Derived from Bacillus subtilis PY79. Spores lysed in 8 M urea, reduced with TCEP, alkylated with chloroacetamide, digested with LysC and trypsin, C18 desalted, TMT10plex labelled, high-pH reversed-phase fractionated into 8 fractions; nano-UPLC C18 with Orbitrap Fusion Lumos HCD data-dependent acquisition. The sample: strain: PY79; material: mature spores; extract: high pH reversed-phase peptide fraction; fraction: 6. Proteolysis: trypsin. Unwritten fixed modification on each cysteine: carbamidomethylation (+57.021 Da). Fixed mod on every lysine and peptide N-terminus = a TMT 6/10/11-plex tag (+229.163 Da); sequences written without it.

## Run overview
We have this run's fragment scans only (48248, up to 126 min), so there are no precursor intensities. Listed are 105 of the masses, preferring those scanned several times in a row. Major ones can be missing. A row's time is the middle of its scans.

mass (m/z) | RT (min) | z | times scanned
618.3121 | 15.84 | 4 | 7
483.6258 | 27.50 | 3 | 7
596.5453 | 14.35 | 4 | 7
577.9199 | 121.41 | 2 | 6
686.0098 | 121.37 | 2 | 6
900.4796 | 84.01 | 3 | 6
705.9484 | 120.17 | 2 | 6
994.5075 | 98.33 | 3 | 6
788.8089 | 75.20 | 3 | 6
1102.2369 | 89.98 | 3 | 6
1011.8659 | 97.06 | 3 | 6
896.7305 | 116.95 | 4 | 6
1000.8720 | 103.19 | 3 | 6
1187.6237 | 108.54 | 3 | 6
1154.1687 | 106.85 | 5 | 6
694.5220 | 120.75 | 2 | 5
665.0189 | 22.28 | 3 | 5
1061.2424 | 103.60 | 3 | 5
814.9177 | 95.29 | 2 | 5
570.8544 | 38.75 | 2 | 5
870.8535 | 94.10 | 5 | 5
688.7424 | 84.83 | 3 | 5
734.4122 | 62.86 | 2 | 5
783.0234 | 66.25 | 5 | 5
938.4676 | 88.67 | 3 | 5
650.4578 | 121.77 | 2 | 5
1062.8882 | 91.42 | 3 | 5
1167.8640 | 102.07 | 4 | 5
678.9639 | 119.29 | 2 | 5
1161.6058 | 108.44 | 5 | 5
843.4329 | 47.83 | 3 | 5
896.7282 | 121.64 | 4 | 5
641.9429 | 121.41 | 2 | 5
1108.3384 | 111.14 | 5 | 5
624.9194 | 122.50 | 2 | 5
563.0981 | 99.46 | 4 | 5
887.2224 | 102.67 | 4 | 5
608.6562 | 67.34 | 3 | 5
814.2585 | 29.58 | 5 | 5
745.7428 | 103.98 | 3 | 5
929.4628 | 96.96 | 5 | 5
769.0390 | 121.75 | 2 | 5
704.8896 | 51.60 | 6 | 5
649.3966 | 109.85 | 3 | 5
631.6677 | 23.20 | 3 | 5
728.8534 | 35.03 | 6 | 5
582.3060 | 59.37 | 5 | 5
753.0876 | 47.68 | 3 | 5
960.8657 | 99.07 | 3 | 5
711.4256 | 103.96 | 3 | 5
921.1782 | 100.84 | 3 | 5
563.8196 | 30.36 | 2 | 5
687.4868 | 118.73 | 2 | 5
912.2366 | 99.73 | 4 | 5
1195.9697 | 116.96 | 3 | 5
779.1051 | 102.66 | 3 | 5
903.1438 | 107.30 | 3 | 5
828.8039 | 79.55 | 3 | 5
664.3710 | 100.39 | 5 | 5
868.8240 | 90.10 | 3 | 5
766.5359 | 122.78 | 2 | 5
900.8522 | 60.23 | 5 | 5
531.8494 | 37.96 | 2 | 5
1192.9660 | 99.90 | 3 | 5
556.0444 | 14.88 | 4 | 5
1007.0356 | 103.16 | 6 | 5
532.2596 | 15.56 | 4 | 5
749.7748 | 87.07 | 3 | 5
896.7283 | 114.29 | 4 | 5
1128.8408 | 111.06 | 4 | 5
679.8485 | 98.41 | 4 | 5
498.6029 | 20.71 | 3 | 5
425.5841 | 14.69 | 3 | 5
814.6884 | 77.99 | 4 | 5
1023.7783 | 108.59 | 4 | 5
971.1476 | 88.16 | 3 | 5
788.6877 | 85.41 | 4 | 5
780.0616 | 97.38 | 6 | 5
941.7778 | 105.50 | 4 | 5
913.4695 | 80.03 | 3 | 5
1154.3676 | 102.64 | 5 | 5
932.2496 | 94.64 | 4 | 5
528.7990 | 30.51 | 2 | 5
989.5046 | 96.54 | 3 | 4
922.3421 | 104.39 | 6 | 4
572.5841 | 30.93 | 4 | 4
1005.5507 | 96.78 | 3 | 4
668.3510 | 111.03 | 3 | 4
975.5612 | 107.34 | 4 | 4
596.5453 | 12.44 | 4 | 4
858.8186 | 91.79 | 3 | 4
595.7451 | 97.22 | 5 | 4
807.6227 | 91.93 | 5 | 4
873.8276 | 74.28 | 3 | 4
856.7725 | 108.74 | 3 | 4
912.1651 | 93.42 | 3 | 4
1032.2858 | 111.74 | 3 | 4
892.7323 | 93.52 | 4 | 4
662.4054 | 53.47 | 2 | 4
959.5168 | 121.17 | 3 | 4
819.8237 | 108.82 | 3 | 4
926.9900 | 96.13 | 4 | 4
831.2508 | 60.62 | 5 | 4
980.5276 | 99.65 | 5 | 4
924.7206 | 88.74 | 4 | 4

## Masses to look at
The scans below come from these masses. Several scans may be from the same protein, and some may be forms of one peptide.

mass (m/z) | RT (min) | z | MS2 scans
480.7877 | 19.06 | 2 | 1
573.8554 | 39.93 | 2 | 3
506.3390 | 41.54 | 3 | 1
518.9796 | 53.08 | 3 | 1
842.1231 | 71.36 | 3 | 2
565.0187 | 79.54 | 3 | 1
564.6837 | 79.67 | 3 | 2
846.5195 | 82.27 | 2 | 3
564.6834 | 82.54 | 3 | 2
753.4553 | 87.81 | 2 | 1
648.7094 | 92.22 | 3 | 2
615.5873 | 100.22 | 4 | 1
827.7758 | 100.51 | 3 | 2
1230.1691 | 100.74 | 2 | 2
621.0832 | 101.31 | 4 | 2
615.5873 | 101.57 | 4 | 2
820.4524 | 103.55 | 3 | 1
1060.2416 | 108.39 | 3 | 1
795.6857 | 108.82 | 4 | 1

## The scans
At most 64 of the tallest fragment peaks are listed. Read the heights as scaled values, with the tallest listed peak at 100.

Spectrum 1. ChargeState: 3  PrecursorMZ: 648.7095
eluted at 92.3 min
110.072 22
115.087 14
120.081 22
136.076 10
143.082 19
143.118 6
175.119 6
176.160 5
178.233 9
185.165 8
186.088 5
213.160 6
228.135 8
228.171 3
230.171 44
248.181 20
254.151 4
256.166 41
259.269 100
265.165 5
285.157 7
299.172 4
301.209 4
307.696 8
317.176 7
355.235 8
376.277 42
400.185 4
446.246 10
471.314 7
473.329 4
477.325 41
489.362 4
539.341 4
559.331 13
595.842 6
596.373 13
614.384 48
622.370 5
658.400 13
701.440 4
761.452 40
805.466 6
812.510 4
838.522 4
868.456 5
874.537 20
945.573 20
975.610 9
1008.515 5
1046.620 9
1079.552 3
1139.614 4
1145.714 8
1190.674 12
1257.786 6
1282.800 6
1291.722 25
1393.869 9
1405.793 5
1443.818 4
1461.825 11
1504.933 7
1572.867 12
Assignments: -
Assignment: no peptide assigned

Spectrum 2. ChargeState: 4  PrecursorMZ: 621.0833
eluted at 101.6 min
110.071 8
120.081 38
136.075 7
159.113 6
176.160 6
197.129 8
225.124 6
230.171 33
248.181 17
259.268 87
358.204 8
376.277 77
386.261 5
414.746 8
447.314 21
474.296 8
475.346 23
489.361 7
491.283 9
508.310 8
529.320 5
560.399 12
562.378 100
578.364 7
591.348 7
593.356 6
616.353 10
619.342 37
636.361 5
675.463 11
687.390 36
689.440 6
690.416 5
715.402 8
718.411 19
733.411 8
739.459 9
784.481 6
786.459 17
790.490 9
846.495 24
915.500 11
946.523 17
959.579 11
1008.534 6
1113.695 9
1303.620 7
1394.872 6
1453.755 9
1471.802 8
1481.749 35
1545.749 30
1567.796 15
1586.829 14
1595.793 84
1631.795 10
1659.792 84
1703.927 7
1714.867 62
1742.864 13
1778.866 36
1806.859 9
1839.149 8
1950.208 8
Assignments: immonium F 120.08, cleaved tag 230.17, y1 376.28, y2 475.35, b3 491.28, y3 562.38, a4 591.35, b4 619.34, y4 675.46, a5 690.42, b5 718.41, b10 1303.62, b12-CH4SO 1481.75, b12 1545.75, y12-CH4SO 1586.83, b13-CH4SO 1595.79, a13 1631.80, b13 1659.79, b14-CH4SO 1742.86, a14 1778.87, b14 1806.86
Assignment: FGGQVLDTM[+15.9949]SIENFISVK plus a sodium ion in place of a proton (+21.982 Da), site not determined - 90%

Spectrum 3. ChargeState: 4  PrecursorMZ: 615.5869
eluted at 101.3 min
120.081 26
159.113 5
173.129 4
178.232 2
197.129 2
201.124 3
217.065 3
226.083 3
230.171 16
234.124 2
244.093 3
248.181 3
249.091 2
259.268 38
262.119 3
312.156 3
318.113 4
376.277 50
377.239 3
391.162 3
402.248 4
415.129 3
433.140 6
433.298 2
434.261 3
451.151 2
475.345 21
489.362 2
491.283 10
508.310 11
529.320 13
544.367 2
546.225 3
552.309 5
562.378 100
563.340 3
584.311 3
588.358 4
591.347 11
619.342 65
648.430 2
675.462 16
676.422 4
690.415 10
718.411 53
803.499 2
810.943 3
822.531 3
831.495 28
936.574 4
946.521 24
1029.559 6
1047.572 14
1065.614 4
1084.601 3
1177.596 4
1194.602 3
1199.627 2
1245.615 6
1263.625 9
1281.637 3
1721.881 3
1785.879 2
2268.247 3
Relative to scan 2, the neutral mass is about 21.99 Da lighter. Recurring here: that scan's b3, b4, b5, y1, y2, y3 and y4. Moved by the same mass: scan 2's b10 to 1281.64.
Assignments: immonium F 120.08, internal SI-CO 173.13, internal SI 201.12, internal EN-H2O 226.08, cleaved tag 230.17, internal NF-CO 234.12, internal EN 244.09, internal TM[+15.9949] 249.09, internal NF 262.12, y1 376.28, b1 377.24, internal ENF 391.16, b2 434.26, internal DTM[+15.9949]S 451.15, y2 475.35, b3 491.28, y3-H2O 544.37, y3 562.38, a4 591.35, b4 619.34, y4 675.46, a5 690.42, b5 718.41, a6 803.50, y5 822.53, b6 831.50, y6 936.57, b7 946.52, b8-H2O 1029.56, b8 1047.57, y7 1065.61, b9 1194.60, b10-H2O 1263.63, b10 1281.64
Assignment: FGGQVLDTM[+15.9949]SIENFISVK - 99%

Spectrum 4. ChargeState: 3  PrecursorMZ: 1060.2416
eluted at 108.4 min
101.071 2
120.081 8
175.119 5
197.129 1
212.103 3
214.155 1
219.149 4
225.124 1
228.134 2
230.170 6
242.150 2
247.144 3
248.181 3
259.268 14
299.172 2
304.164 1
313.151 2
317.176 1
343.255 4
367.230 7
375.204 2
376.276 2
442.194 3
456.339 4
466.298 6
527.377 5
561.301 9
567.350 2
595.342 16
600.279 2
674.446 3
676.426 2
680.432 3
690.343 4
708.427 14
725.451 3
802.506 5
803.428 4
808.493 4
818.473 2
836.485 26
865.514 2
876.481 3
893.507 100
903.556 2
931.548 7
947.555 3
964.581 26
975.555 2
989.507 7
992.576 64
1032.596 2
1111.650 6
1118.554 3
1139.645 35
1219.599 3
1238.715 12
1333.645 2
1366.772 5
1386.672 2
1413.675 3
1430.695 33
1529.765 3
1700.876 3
Assignments: immonium Q 101.07, immonium F 120.08, y1 175.12, internal VP 197.13, internal PN 212.10, internal LQ-CO 214.16, internal VF-CO 219.15, internal VQ 228.13, cleaved tag 230.17, internal LQ 242.15, internal VF 247.14, internal LQG 299.17, y2 304.16, internal PNT 313.15, b1 367.23, internal FVQ 375.20, internal PNTE 442.19, b2 466.30, y5 561.30, a3 567.35, b3 595.34, a4 680.43, y6 690.34, b4 708.43, y7 803.43, a5 808.49, b5-H2O 818.47, b5 836.49, a6 865.51, b6-NH3 876.48, b6 893.51, a7 964.58, b7-NH3 975.56, y8 989.51, b7 992.58, a8 1111.65, y9 1118.55, b8 1139.65, y10 1219.60, b9 1238.72, y11 1333.65, b10 1366.77, y12-NH3 1413.68, y12 1430.70, y13 1529.77
Assignment: HVELQGVFVQIGLVPNTEWLEGTVER - 99%

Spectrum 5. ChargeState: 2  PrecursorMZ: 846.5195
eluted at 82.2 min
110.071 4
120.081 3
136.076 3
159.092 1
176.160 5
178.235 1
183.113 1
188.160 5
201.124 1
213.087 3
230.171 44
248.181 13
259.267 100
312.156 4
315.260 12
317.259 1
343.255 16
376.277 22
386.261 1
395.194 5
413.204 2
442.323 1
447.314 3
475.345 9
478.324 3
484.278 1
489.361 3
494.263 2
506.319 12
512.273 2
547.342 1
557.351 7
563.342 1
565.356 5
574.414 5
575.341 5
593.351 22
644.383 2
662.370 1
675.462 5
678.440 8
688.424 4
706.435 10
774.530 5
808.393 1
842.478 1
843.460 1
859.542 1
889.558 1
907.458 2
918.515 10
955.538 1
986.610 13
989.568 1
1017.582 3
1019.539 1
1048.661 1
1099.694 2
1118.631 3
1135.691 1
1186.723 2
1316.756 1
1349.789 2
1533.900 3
Assignments: immonium Y 136.08, internal SL-H2O 183.11, internal SL 201.12, internal PN[+0.9840] 213.09, cleaved tag 230.17, internal PN[+0.9840]V 312.16, a1 315.26, b1 343.26, y1 376.28, internal SLPN[+0.9840] 413.20, y2 475.35, a2 478.32, b2 506.32, internal PN[+0.9840]VTV 512.27, a3 565.36, y3 574.41, b3-H2O 575.34, b3 593.35, y4 675.46, a4 678.44, b4-H2O 688.42, b4 706.44, y5 774.53, y6 889.56, b6 918.52, y7 986.61, b7 1017.58, y8 1099.69, b8 1118.63, y9 1186.72, y10 1349.79
Assignment: LYSLPN[+0.9840]VTVVK - 99%

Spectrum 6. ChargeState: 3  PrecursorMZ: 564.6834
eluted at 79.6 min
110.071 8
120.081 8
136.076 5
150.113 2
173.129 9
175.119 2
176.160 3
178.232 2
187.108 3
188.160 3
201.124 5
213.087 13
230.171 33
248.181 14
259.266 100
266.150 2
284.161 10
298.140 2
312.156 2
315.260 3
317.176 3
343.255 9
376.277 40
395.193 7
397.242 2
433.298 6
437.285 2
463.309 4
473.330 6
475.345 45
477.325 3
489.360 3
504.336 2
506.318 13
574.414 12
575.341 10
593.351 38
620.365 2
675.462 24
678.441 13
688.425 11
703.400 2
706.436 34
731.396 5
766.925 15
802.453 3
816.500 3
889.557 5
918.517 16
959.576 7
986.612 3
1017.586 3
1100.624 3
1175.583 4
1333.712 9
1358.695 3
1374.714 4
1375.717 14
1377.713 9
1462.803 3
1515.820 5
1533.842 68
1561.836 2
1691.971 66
Same neutral mass as scan 5, in a different charge state, but 3 min earlier. The peaks in common include that scan's b6, b7, y1, y2, y3, y4, y6 and y7.
Assignments: immonium Y 136.08, cleaved tag 230.17, internal PN[+0.9840]V 312.16, a1 315.26, b1 343.26, y1 376.28, y2 475.35, b2 506.32, y3 574.41, b3-H2O 575.34, b3 593.35, y4 675.46, a4 678.44, b4-H2O 688.43, b4 706.44, y6 889.56, b6 918.52, y7 986.61, b7 1017.59, b8-H2O 1100.62
Assignment: LYSLPN[+0.9840]VTVVK - 99%

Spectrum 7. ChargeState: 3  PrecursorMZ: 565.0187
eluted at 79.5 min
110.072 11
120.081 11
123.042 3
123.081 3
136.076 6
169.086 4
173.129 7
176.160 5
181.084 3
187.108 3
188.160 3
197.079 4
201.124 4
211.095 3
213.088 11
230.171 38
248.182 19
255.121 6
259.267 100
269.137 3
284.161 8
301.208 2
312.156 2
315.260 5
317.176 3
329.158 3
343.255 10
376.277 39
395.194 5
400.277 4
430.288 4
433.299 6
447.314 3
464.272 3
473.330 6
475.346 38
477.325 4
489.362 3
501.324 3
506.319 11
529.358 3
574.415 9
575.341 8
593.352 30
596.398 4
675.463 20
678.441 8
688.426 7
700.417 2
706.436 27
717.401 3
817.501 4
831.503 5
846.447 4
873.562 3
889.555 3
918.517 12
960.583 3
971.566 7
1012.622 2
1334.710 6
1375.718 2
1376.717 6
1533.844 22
Assignments: immonium Y 136.08, cleaved tag 230.17, internal PN[+0.9840]V 312.16, a1 315.26, b1 343.26, y1 376.28, y2 475.35, b2 506.32, y3 574.42, b3-H2O 575.34, b3 593.35, y4 675.46, a4 678.44, b4-H2O 688.43, b4 706.44, y6 889.56, b6 918.52
Assignment: LYSLPN[+0.9840]VTVVK isolated at M+1 - 90%

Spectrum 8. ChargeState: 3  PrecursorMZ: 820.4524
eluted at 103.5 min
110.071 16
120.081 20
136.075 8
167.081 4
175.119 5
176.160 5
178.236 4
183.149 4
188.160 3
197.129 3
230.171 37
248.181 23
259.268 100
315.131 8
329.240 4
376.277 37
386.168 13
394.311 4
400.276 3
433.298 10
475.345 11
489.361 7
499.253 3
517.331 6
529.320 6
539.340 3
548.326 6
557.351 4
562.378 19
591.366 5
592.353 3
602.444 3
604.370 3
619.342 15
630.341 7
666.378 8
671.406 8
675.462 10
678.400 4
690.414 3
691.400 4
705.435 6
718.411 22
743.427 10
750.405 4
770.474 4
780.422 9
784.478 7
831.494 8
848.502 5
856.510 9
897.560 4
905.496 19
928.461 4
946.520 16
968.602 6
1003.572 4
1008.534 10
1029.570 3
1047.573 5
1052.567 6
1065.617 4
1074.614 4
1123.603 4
The same neutral mass as scan 3, at another charge, but 2 min later. Shared peaks include scan 3's b6, b7, b8, y1, y2, y3, y4 and y7.
Assignments: immonium F 120.08, cleaved tag 230.17, y1 376.28, y2 475.35, y3 562.38, b4 619.34, y4 675.46, a5 690.41, b5 718.41, b6 831.49, b7 946.52, b8 1047.57, y7 1065.62
Assignment: FGGQVLDTM[+15.9949]SIENFISVK - 90%

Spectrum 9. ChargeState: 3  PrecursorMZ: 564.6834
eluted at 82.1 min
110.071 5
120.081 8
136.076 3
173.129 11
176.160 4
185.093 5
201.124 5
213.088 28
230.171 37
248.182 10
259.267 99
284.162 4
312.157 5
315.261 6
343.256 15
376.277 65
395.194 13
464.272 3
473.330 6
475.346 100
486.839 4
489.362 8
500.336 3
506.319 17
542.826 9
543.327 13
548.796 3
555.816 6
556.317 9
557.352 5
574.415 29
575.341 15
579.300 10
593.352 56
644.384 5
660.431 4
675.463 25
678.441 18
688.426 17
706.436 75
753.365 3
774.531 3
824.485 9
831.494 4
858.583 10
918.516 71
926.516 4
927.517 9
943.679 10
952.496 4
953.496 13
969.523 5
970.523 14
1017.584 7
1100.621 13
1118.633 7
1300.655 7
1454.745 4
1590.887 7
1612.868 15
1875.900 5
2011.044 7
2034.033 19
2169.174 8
The same precursor as scan 6, but 3 min later. The peaks in common include scan 6's b3, b4, b6, b7, y1, y2, y3 and y4.
Assignments: immonium Y 136.08, internal SL-CO 173.13, internal PN[+0.9840]-CO 185.09, internal SL 201.12, internal PN[+0.9840] 213.09, cleaved tag 230.17, internal PN[+0.9840]V 312.16, a1 315.26, b1 343.26, y1 376.28, y2 475.35, b2 506.32, y3 574.42, b3-H2O 575.34, b3 593.35, y4 675.46, a4 678.44, b4-H2O 688.43, b4 706.44, y5 774.53, b6 918.52, b7 1017.58, b8-H2O 1100.62, b8 1118.63
Assignment: LYSLPN[+0.9840]VTVVK - 98%

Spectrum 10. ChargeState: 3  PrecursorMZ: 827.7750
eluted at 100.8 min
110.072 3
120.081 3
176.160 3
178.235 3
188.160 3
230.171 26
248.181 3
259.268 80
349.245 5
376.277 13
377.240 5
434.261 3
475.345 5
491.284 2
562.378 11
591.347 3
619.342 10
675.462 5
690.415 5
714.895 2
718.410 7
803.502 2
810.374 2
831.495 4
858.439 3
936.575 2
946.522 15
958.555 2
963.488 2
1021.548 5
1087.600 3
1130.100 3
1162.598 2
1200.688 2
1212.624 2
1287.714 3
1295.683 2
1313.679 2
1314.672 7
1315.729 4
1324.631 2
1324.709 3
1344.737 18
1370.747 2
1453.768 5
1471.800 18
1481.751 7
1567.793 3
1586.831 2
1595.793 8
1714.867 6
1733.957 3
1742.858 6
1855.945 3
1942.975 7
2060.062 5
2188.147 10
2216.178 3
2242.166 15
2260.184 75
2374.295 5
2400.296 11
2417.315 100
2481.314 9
Same neutral mass as scan 2, at another charge. A modification may sit on another residue here, which would move the fragments between the two sites. The peaks in common include scan 2's b3, b4, b5, y1, y2, y3 and y4.
Assignments: immonium F 120.08, cleaved tag 230.17, a1 349.25, y1 376.28, b1 377.24, b2 434.26, y2 475.35, b3 491.28, y3 562.38, a4 591.35, b4 619.34, y4 675.46, a5 690.42, b5 718.41, a6 803.50, b6 831.50, y6 936.58, b7 946.52, y7 1087.60, y8 1200.69, y9 1287.71, y10-CH4SO 1370.75, y11-CH4SO 1471.80, b12-CH4SO 1481.75, y12-CH4SO 1586.83, b13-CH4SO 1595.79, b14-CH4SO 1742.86, b15-CH4SO 1855.95, b16-CH4SO 1942.98, prec 2481.31
Assignment: FGGQVLDTM[+15.9949]SIENFISVK with a sodium ion in place of a proton (+21.982 Da) (unlocalised) - 90%

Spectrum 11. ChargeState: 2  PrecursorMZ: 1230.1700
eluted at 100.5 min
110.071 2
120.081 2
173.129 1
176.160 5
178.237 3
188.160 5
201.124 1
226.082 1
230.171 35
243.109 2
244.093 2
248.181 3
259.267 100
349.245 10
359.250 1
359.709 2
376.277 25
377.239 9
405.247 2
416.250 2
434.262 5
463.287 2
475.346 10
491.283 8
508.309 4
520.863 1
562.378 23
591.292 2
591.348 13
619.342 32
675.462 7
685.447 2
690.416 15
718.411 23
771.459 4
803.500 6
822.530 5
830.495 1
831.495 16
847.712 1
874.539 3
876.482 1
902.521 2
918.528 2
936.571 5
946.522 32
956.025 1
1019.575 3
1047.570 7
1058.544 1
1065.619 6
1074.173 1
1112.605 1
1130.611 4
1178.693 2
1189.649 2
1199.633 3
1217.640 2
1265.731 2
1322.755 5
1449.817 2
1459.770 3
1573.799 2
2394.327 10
Same neutral mass as scan 3, in a different charge state. Recurring here: that scan's b8, y1, y2, y3, y4, y5, y6 and y7.
Assignments: immonium F 120.08, internal SI-CO 173.13, internal SI 201.12, internal EN-H2O 226.08, cleaved tag 230.17, internal GGQ 243.11, internal EN 244.09, a1 349.25, y1-NH3 359.25, y1 376.28, b1 377.24, b2-H2O 416.25, b2 434.26, a3 463.29, y2 475.35, b3 491.28, y3 562.38, a4 591.35, b4 619.34, y4 675.46, a5 690.42, b5 718.41, a6 803.50, y5 822.53, b6 831.50, a7 918.53, y6 936.57, b7 946.52, a8 1019.58, b8 1047.57, y7 1065.62, b9-CH4SO 1130.61, y8 1178.69, b10-CH4SO 1217.64, y9 1265.73, y11-CH4SO 1449.82, b12-CH4SO 1459.77
Assignment: FGGQVLDTM[+15.9949]SIENFISVK - 99%

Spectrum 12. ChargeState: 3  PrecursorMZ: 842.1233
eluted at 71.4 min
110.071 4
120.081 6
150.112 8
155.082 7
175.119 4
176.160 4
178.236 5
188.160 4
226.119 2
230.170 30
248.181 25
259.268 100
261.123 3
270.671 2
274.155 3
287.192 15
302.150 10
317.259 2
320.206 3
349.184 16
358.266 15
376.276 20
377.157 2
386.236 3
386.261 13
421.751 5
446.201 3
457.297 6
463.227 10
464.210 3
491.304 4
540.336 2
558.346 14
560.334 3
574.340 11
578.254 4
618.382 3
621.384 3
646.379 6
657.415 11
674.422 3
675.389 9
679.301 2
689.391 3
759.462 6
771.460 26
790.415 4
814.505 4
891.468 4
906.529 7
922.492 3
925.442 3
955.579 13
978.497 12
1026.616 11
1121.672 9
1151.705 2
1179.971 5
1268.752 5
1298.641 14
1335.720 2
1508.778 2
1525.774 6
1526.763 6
Assignments: -
Assignment: unknown

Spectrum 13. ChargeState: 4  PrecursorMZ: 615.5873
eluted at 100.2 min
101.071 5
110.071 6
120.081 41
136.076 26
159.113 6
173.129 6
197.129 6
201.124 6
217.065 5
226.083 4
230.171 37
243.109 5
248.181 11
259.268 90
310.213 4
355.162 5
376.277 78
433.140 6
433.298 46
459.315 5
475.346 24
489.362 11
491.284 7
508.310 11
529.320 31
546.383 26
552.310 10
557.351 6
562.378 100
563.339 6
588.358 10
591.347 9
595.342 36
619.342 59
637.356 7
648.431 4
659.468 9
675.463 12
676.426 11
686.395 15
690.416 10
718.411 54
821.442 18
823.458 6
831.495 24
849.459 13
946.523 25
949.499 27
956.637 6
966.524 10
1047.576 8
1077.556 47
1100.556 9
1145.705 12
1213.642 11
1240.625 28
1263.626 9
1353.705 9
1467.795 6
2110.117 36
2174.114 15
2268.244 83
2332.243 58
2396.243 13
Same precursor as scan 3. Recurring here: scan 3's b5, b6, b7, b8, y1, y2, y3 and y4.
Assignments: immonium Q 101.07, immonium F 120.08, cleaved tag 230.17, internal GGQ 243.11, y1 376.28, y2 475.35, b3 491.28, y3 562.38, a4 591.35, b4 619.34, y4 675.46, a5 690.42, b5 718.41, b6 831.50, b7 946.52, b8 1047.58, b10-H2O 1263.63
Assignment: FGGQVLDTM[+15.9949]SIENFISVK - 99%

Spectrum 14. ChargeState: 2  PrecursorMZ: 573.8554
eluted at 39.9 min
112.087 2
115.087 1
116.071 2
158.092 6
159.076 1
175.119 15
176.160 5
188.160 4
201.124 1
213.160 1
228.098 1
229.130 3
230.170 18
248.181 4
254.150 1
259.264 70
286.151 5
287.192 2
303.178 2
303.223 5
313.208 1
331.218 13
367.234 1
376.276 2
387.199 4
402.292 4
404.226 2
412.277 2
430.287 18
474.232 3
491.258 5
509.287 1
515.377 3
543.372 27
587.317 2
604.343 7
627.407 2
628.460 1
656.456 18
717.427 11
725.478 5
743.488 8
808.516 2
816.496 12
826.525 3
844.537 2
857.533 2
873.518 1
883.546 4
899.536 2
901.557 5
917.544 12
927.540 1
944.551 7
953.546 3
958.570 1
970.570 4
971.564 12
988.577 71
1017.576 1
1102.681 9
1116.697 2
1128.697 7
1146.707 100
Assignments: immonium R-NH3 112.09, y1-NH3 158.09, y1 175.12, y2-NH3 229.13, cleaved tag 230.17, y3-NH3 286.15, y3 303.18, a1 303.22, b1 331.22, y4-NH3 387.20, a2 402.29, y4 404.23, b2-H2O 412.28, b2 430.29, y5-NH3 474.23, y5 491.26, a3 515.38, b3 543.37, y6-NH3 587.32, y6 604.34, a4 628.46, b4 656.46, y7 717.43, b5-H2O 725.48, b5 743.49, y8 816.50, b6-H2O 826.53, b6 844.54, b7-H2O 883.55, b7 901.56, prec 1146.71
Assignment: TVILSTGAR - 99%

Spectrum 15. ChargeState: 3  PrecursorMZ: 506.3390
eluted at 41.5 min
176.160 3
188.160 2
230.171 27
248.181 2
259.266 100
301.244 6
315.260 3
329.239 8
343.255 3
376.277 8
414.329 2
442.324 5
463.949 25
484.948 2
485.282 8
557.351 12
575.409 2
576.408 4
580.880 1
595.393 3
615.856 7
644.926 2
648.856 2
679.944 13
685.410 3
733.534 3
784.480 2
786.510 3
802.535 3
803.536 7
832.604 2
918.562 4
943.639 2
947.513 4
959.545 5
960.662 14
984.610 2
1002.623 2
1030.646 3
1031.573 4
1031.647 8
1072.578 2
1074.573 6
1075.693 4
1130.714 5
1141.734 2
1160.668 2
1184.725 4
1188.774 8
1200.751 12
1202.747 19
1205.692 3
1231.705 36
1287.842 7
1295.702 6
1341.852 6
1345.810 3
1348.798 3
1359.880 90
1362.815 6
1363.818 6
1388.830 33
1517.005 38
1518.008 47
Assignments: cleaved tag 230.17, a1 301.24, b1 329.24, y1 376.28, a2 414.33, b2 442.32, b3 557.35, b4 685.41, y2 733.53, b5 784.48, y3 832.60, y4-NH3 943.64, y4 960.66, y5 1075.69, b6 1141.73, y6 1188.77, prec 1517.01, prec iso1 1518.01
Assignment: VIDQVKK - 90%

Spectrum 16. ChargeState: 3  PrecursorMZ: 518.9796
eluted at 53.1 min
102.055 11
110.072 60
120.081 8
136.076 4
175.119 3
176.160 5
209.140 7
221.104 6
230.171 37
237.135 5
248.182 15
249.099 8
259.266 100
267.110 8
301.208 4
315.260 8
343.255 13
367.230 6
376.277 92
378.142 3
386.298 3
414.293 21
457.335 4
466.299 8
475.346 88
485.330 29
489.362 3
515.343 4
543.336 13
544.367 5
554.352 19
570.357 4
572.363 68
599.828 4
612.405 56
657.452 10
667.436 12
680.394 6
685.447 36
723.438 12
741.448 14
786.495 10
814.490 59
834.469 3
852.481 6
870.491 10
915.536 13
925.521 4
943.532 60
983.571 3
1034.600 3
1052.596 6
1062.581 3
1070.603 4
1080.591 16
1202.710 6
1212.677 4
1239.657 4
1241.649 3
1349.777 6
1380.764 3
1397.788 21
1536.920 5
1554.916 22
Assignments: immonium E 102.06, immonium H 110.07, internal HV-CO 209.14, cleaved tag 230.17, internal HV 237.14, internal EH-H2O 249.10, internal EH 267.11, a1 315.26, b1 343.26, y1 376.28, a2 386.30, b2 414.29, a3 457.34, y2 475.35, b3 485.33, a4 544.37, b4-H2O 554.35, b4 572.36, y3 612.41, a5 657.45, b5-H2O 667.44, b5 685.45, y4-H2O 723.44, y4 741.45, a6 786.50, b6 814.49, y5-H2O 852.48, y5 870.49, a7 915.54, b7-H2O 925.52, b7 943.53, y6 983.57, y7-H2O 1052.60, b8-H2O 1062.58, y7 1070.60, b8 1080.59, y9 1212.68
Assignment: LAASLEEHVK - 99%

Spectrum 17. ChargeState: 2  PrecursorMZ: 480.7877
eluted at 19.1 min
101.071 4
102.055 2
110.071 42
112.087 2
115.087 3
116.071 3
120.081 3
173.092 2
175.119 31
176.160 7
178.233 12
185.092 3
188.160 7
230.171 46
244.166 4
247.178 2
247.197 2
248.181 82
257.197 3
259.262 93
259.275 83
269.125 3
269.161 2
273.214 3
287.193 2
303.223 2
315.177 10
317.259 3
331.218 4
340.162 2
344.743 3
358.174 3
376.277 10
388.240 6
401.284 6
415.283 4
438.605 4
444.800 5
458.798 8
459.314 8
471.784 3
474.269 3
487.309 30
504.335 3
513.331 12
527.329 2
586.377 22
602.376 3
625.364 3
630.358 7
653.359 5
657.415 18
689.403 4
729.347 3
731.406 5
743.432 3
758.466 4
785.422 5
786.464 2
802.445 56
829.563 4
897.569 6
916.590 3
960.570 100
Assignments: immonium E 102.06, immonium R-NH3 112.09, y1 175.12, cleaved tag 230.17, a1 303.22, b1 331.22, y3-NH3 358.17, b2 388.24, a3 459.31, prec-H2O++ 471.78, y4 474.27, b3 487.31, b4 586.38, y6 630.36, b5 657.42, a6 758.47, b6 786.46, prec 960.57
Assignment: TGVVAER - 99%

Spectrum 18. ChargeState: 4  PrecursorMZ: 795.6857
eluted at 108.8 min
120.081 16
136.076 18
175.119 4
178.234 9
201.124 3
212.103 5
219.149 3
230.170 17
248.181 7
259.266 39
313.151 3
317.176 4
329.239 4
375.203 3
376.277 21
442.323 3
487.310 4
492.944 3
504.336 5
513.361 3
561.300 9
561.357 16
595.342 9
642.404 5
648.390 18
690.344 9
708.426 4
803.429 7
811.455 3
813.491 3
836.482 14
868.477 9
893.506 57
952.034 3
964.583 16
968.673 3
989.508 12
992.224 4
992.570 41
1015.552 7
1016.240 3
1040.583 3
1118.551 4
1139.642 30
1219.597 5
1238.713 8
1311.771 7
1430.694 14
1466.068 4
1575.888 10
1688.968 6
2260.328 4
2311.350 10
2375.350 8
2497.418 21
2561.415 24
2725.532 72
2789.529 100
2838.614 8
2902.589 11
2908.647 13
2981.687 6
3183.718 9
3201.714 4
Assignments: immonium F 120.08, y1 175.12, cleaved tag 230.17, internal PNT 313.15, internal FVQ 375.20, y5 561.30, b3 595.34, y6 690.34, b4 708.43, y7 803.43, b5 836.48, b6 893.51, a7 964.58, y8 989.51, b7 992.57, y9 1118.55, b8 1139.64, y10 1219.60, b9 1238.71, y12 1430.69
Assignment: HVELQGVFVQIGLVPNTEWLEGTVER isolated at M+1 - 98%

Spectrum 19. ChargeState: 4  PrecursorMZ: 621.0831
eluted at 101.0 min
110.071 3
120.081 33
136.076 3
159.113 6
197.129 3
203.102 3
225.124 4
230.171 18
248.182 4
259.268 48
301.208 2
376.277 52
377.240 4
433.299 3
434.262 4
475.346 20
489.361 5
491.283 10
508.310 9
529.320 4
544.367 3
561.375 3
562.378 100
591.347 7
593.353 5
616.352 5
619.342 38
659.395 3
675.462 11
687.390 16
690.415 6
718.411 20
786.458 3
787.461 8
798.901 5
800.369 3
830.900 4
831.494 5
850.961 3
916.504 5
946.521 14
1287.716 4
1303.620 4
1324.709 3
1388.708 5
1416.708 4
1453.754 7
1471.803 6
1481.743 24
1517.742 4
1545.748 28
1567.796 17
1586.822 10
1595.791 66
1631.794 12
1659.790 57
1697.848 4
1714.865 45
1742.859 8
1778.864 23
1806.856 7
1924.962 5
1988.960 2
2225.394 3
The same neutral mass and time as scan 2, whose b5, b10, b12, b13, b14, y2, y3 and y4 are here too. So it is probably the same peptide, though this scan can't settle it alone.
Assignments: -
Assignment: unidentified

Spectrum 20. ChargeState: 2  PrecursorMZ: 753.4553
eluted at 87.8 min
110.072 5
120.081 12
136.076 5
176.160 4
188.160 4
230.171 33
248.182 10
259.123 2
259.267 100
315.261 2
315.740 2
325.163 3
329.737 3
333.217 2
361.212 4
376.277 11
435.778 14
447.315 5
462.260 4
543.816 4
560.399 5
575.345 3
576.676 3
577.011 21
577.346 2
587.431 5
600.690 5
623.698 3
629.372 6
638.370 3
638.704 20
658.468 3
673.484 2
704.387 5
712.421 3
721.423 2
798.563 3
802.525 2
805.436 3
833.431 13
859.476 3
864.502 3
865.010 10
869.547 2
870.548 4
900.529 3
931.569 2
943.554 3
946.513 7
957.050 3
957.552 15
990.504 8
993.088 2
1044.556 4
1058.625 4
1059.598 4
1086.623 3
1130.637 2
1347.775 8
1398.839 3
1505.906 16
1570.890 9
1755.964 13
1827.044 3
Assignments: cleaved tag 230.17, a1 333.22, b1 361.21, y1 376.28, y2 447.32, b2 462.26, y3 560.40, b3 575.35, y4 673.48, b4 704.39, y5 802.53, a5 805.44, b5 833.43, y6 931.57, b6 946.51, b7 1059.60, b8 1130.64, prec 1505.91
Assignment: MTLEEILAK - 99%

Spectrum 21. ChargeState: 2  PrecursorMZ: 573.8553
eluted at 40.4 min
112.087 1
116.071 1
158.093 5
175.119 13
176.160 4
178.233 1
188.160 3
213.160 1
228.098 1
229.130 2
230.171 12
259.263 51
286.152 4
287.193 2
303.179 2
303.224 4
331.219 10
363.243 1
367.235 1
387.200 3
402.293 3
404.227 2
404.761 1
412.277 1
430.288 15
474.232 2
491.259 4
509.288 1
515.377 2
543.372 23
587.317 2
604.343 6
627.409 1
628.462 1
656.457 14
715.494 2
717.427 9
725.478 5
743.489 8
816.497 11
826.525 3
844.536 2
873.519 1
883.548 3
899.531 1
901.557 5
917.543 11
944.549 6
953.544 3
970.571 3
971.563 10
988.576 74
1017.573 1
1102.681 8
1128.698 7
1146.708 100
Same precursor as scan 14. Recurring here: scan 14's b7, y1, y3, y4, y5, y6, y7 and y8.
Assignments: immonium R-NH3 112.09, y1-NH3 158.09, y1 175.12, y2-NH3 229.13, cleaved tag 230.17, y3-NH3 286.15, y3 303.18, a1 303.22, b1 331.22, y4-NH3 387.20, a2 402.29, y4 404.23, b2-H2O 412.28, b2 430.29, y5-NH3 474.23, y5 491.26, a3 515.38, b3 543.37, y6-NH3 587.32, y6 604.34, a4 628.46, b4 656.46, a5 715.49, y7 717.43, b5-H2O 725.48, b5 743.49, y8 816.50, b6-H2O 826.53, b6 844.54, b7-H2O 883.55, b7 901.56, prec 1146.71
Assignment: TVILSTGAR - 99%

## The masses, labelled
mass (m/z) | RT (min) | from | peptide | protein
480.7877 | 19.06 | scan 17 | TGVVAER | ahpF
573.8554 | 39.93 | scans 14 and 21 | TVILSTGAR | ahpF
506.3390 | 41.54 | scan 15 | VIDQVKK | ahpF
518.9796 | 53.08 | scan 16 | LAASLEEHVK | ahpF
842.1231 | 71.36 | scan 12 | unassigned | -
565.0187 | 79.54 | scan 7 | LYSLPN[+0.9840]VTVVK isolated at M+1 | ahpF
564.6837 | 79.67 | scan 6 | LYSLPN[+0.9840]VTVVK | ahpF
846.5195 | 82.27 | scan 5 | LYSLPN[+0.9840]VTVVK | ahpF
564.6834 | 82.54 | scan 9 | LYSLPN[+0.9840]VTVVK | ahpF
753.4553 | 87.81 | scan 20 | MTLEEILAK | ahpF
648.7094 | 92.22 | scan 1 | unassigned | -
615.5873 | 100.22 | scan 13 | FGGQVLDTM[+15.9949]SIENFISVK | ahpF
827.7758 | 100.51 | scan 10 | FGGQVLDTM[+15.9949]SIENFISVK and a sodium ion in place of a proton (+21.982 Da), position not fixed by the fragments | ahpF
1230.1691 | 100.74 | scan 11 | FGGQVLDTM[+15.9949]SIENFISVK | ahpF
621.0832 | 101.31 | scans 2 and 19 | FGGQVLDTM[+15.9949]SIENFISVK, carrying a sodium ion in place of a proton (+21.982 Da) at an undetermined site | ahpF
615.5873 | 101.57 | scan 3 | FGGQVLDTM[+15.9949]SIENFISVK | ahpF
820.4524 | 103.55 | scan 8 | FGGQVLDTM[+15.9949]SIENFISVK | ahpF
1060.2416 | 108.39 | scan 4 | HVELQGVFVQIGLVPNTEWLEGTVER | ahpF
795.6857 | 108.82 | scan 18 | HVELQGVFVQIGLVPNTEWLEGTVER isolated at M+1 | ahpF

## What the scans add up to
- Scans 2, 3, 4, 5, 6, 7, 8, 9, 10, 11, 13, 14, 15, 16, 17, 18, 20 and 21: 8 peptides of NADH dehydrogenase (ahpF, P42974). These scans cover residues 107-113, 185-193, 234-258, 265-274, 309-317, 392-402 and 430-455 of its 509 residues.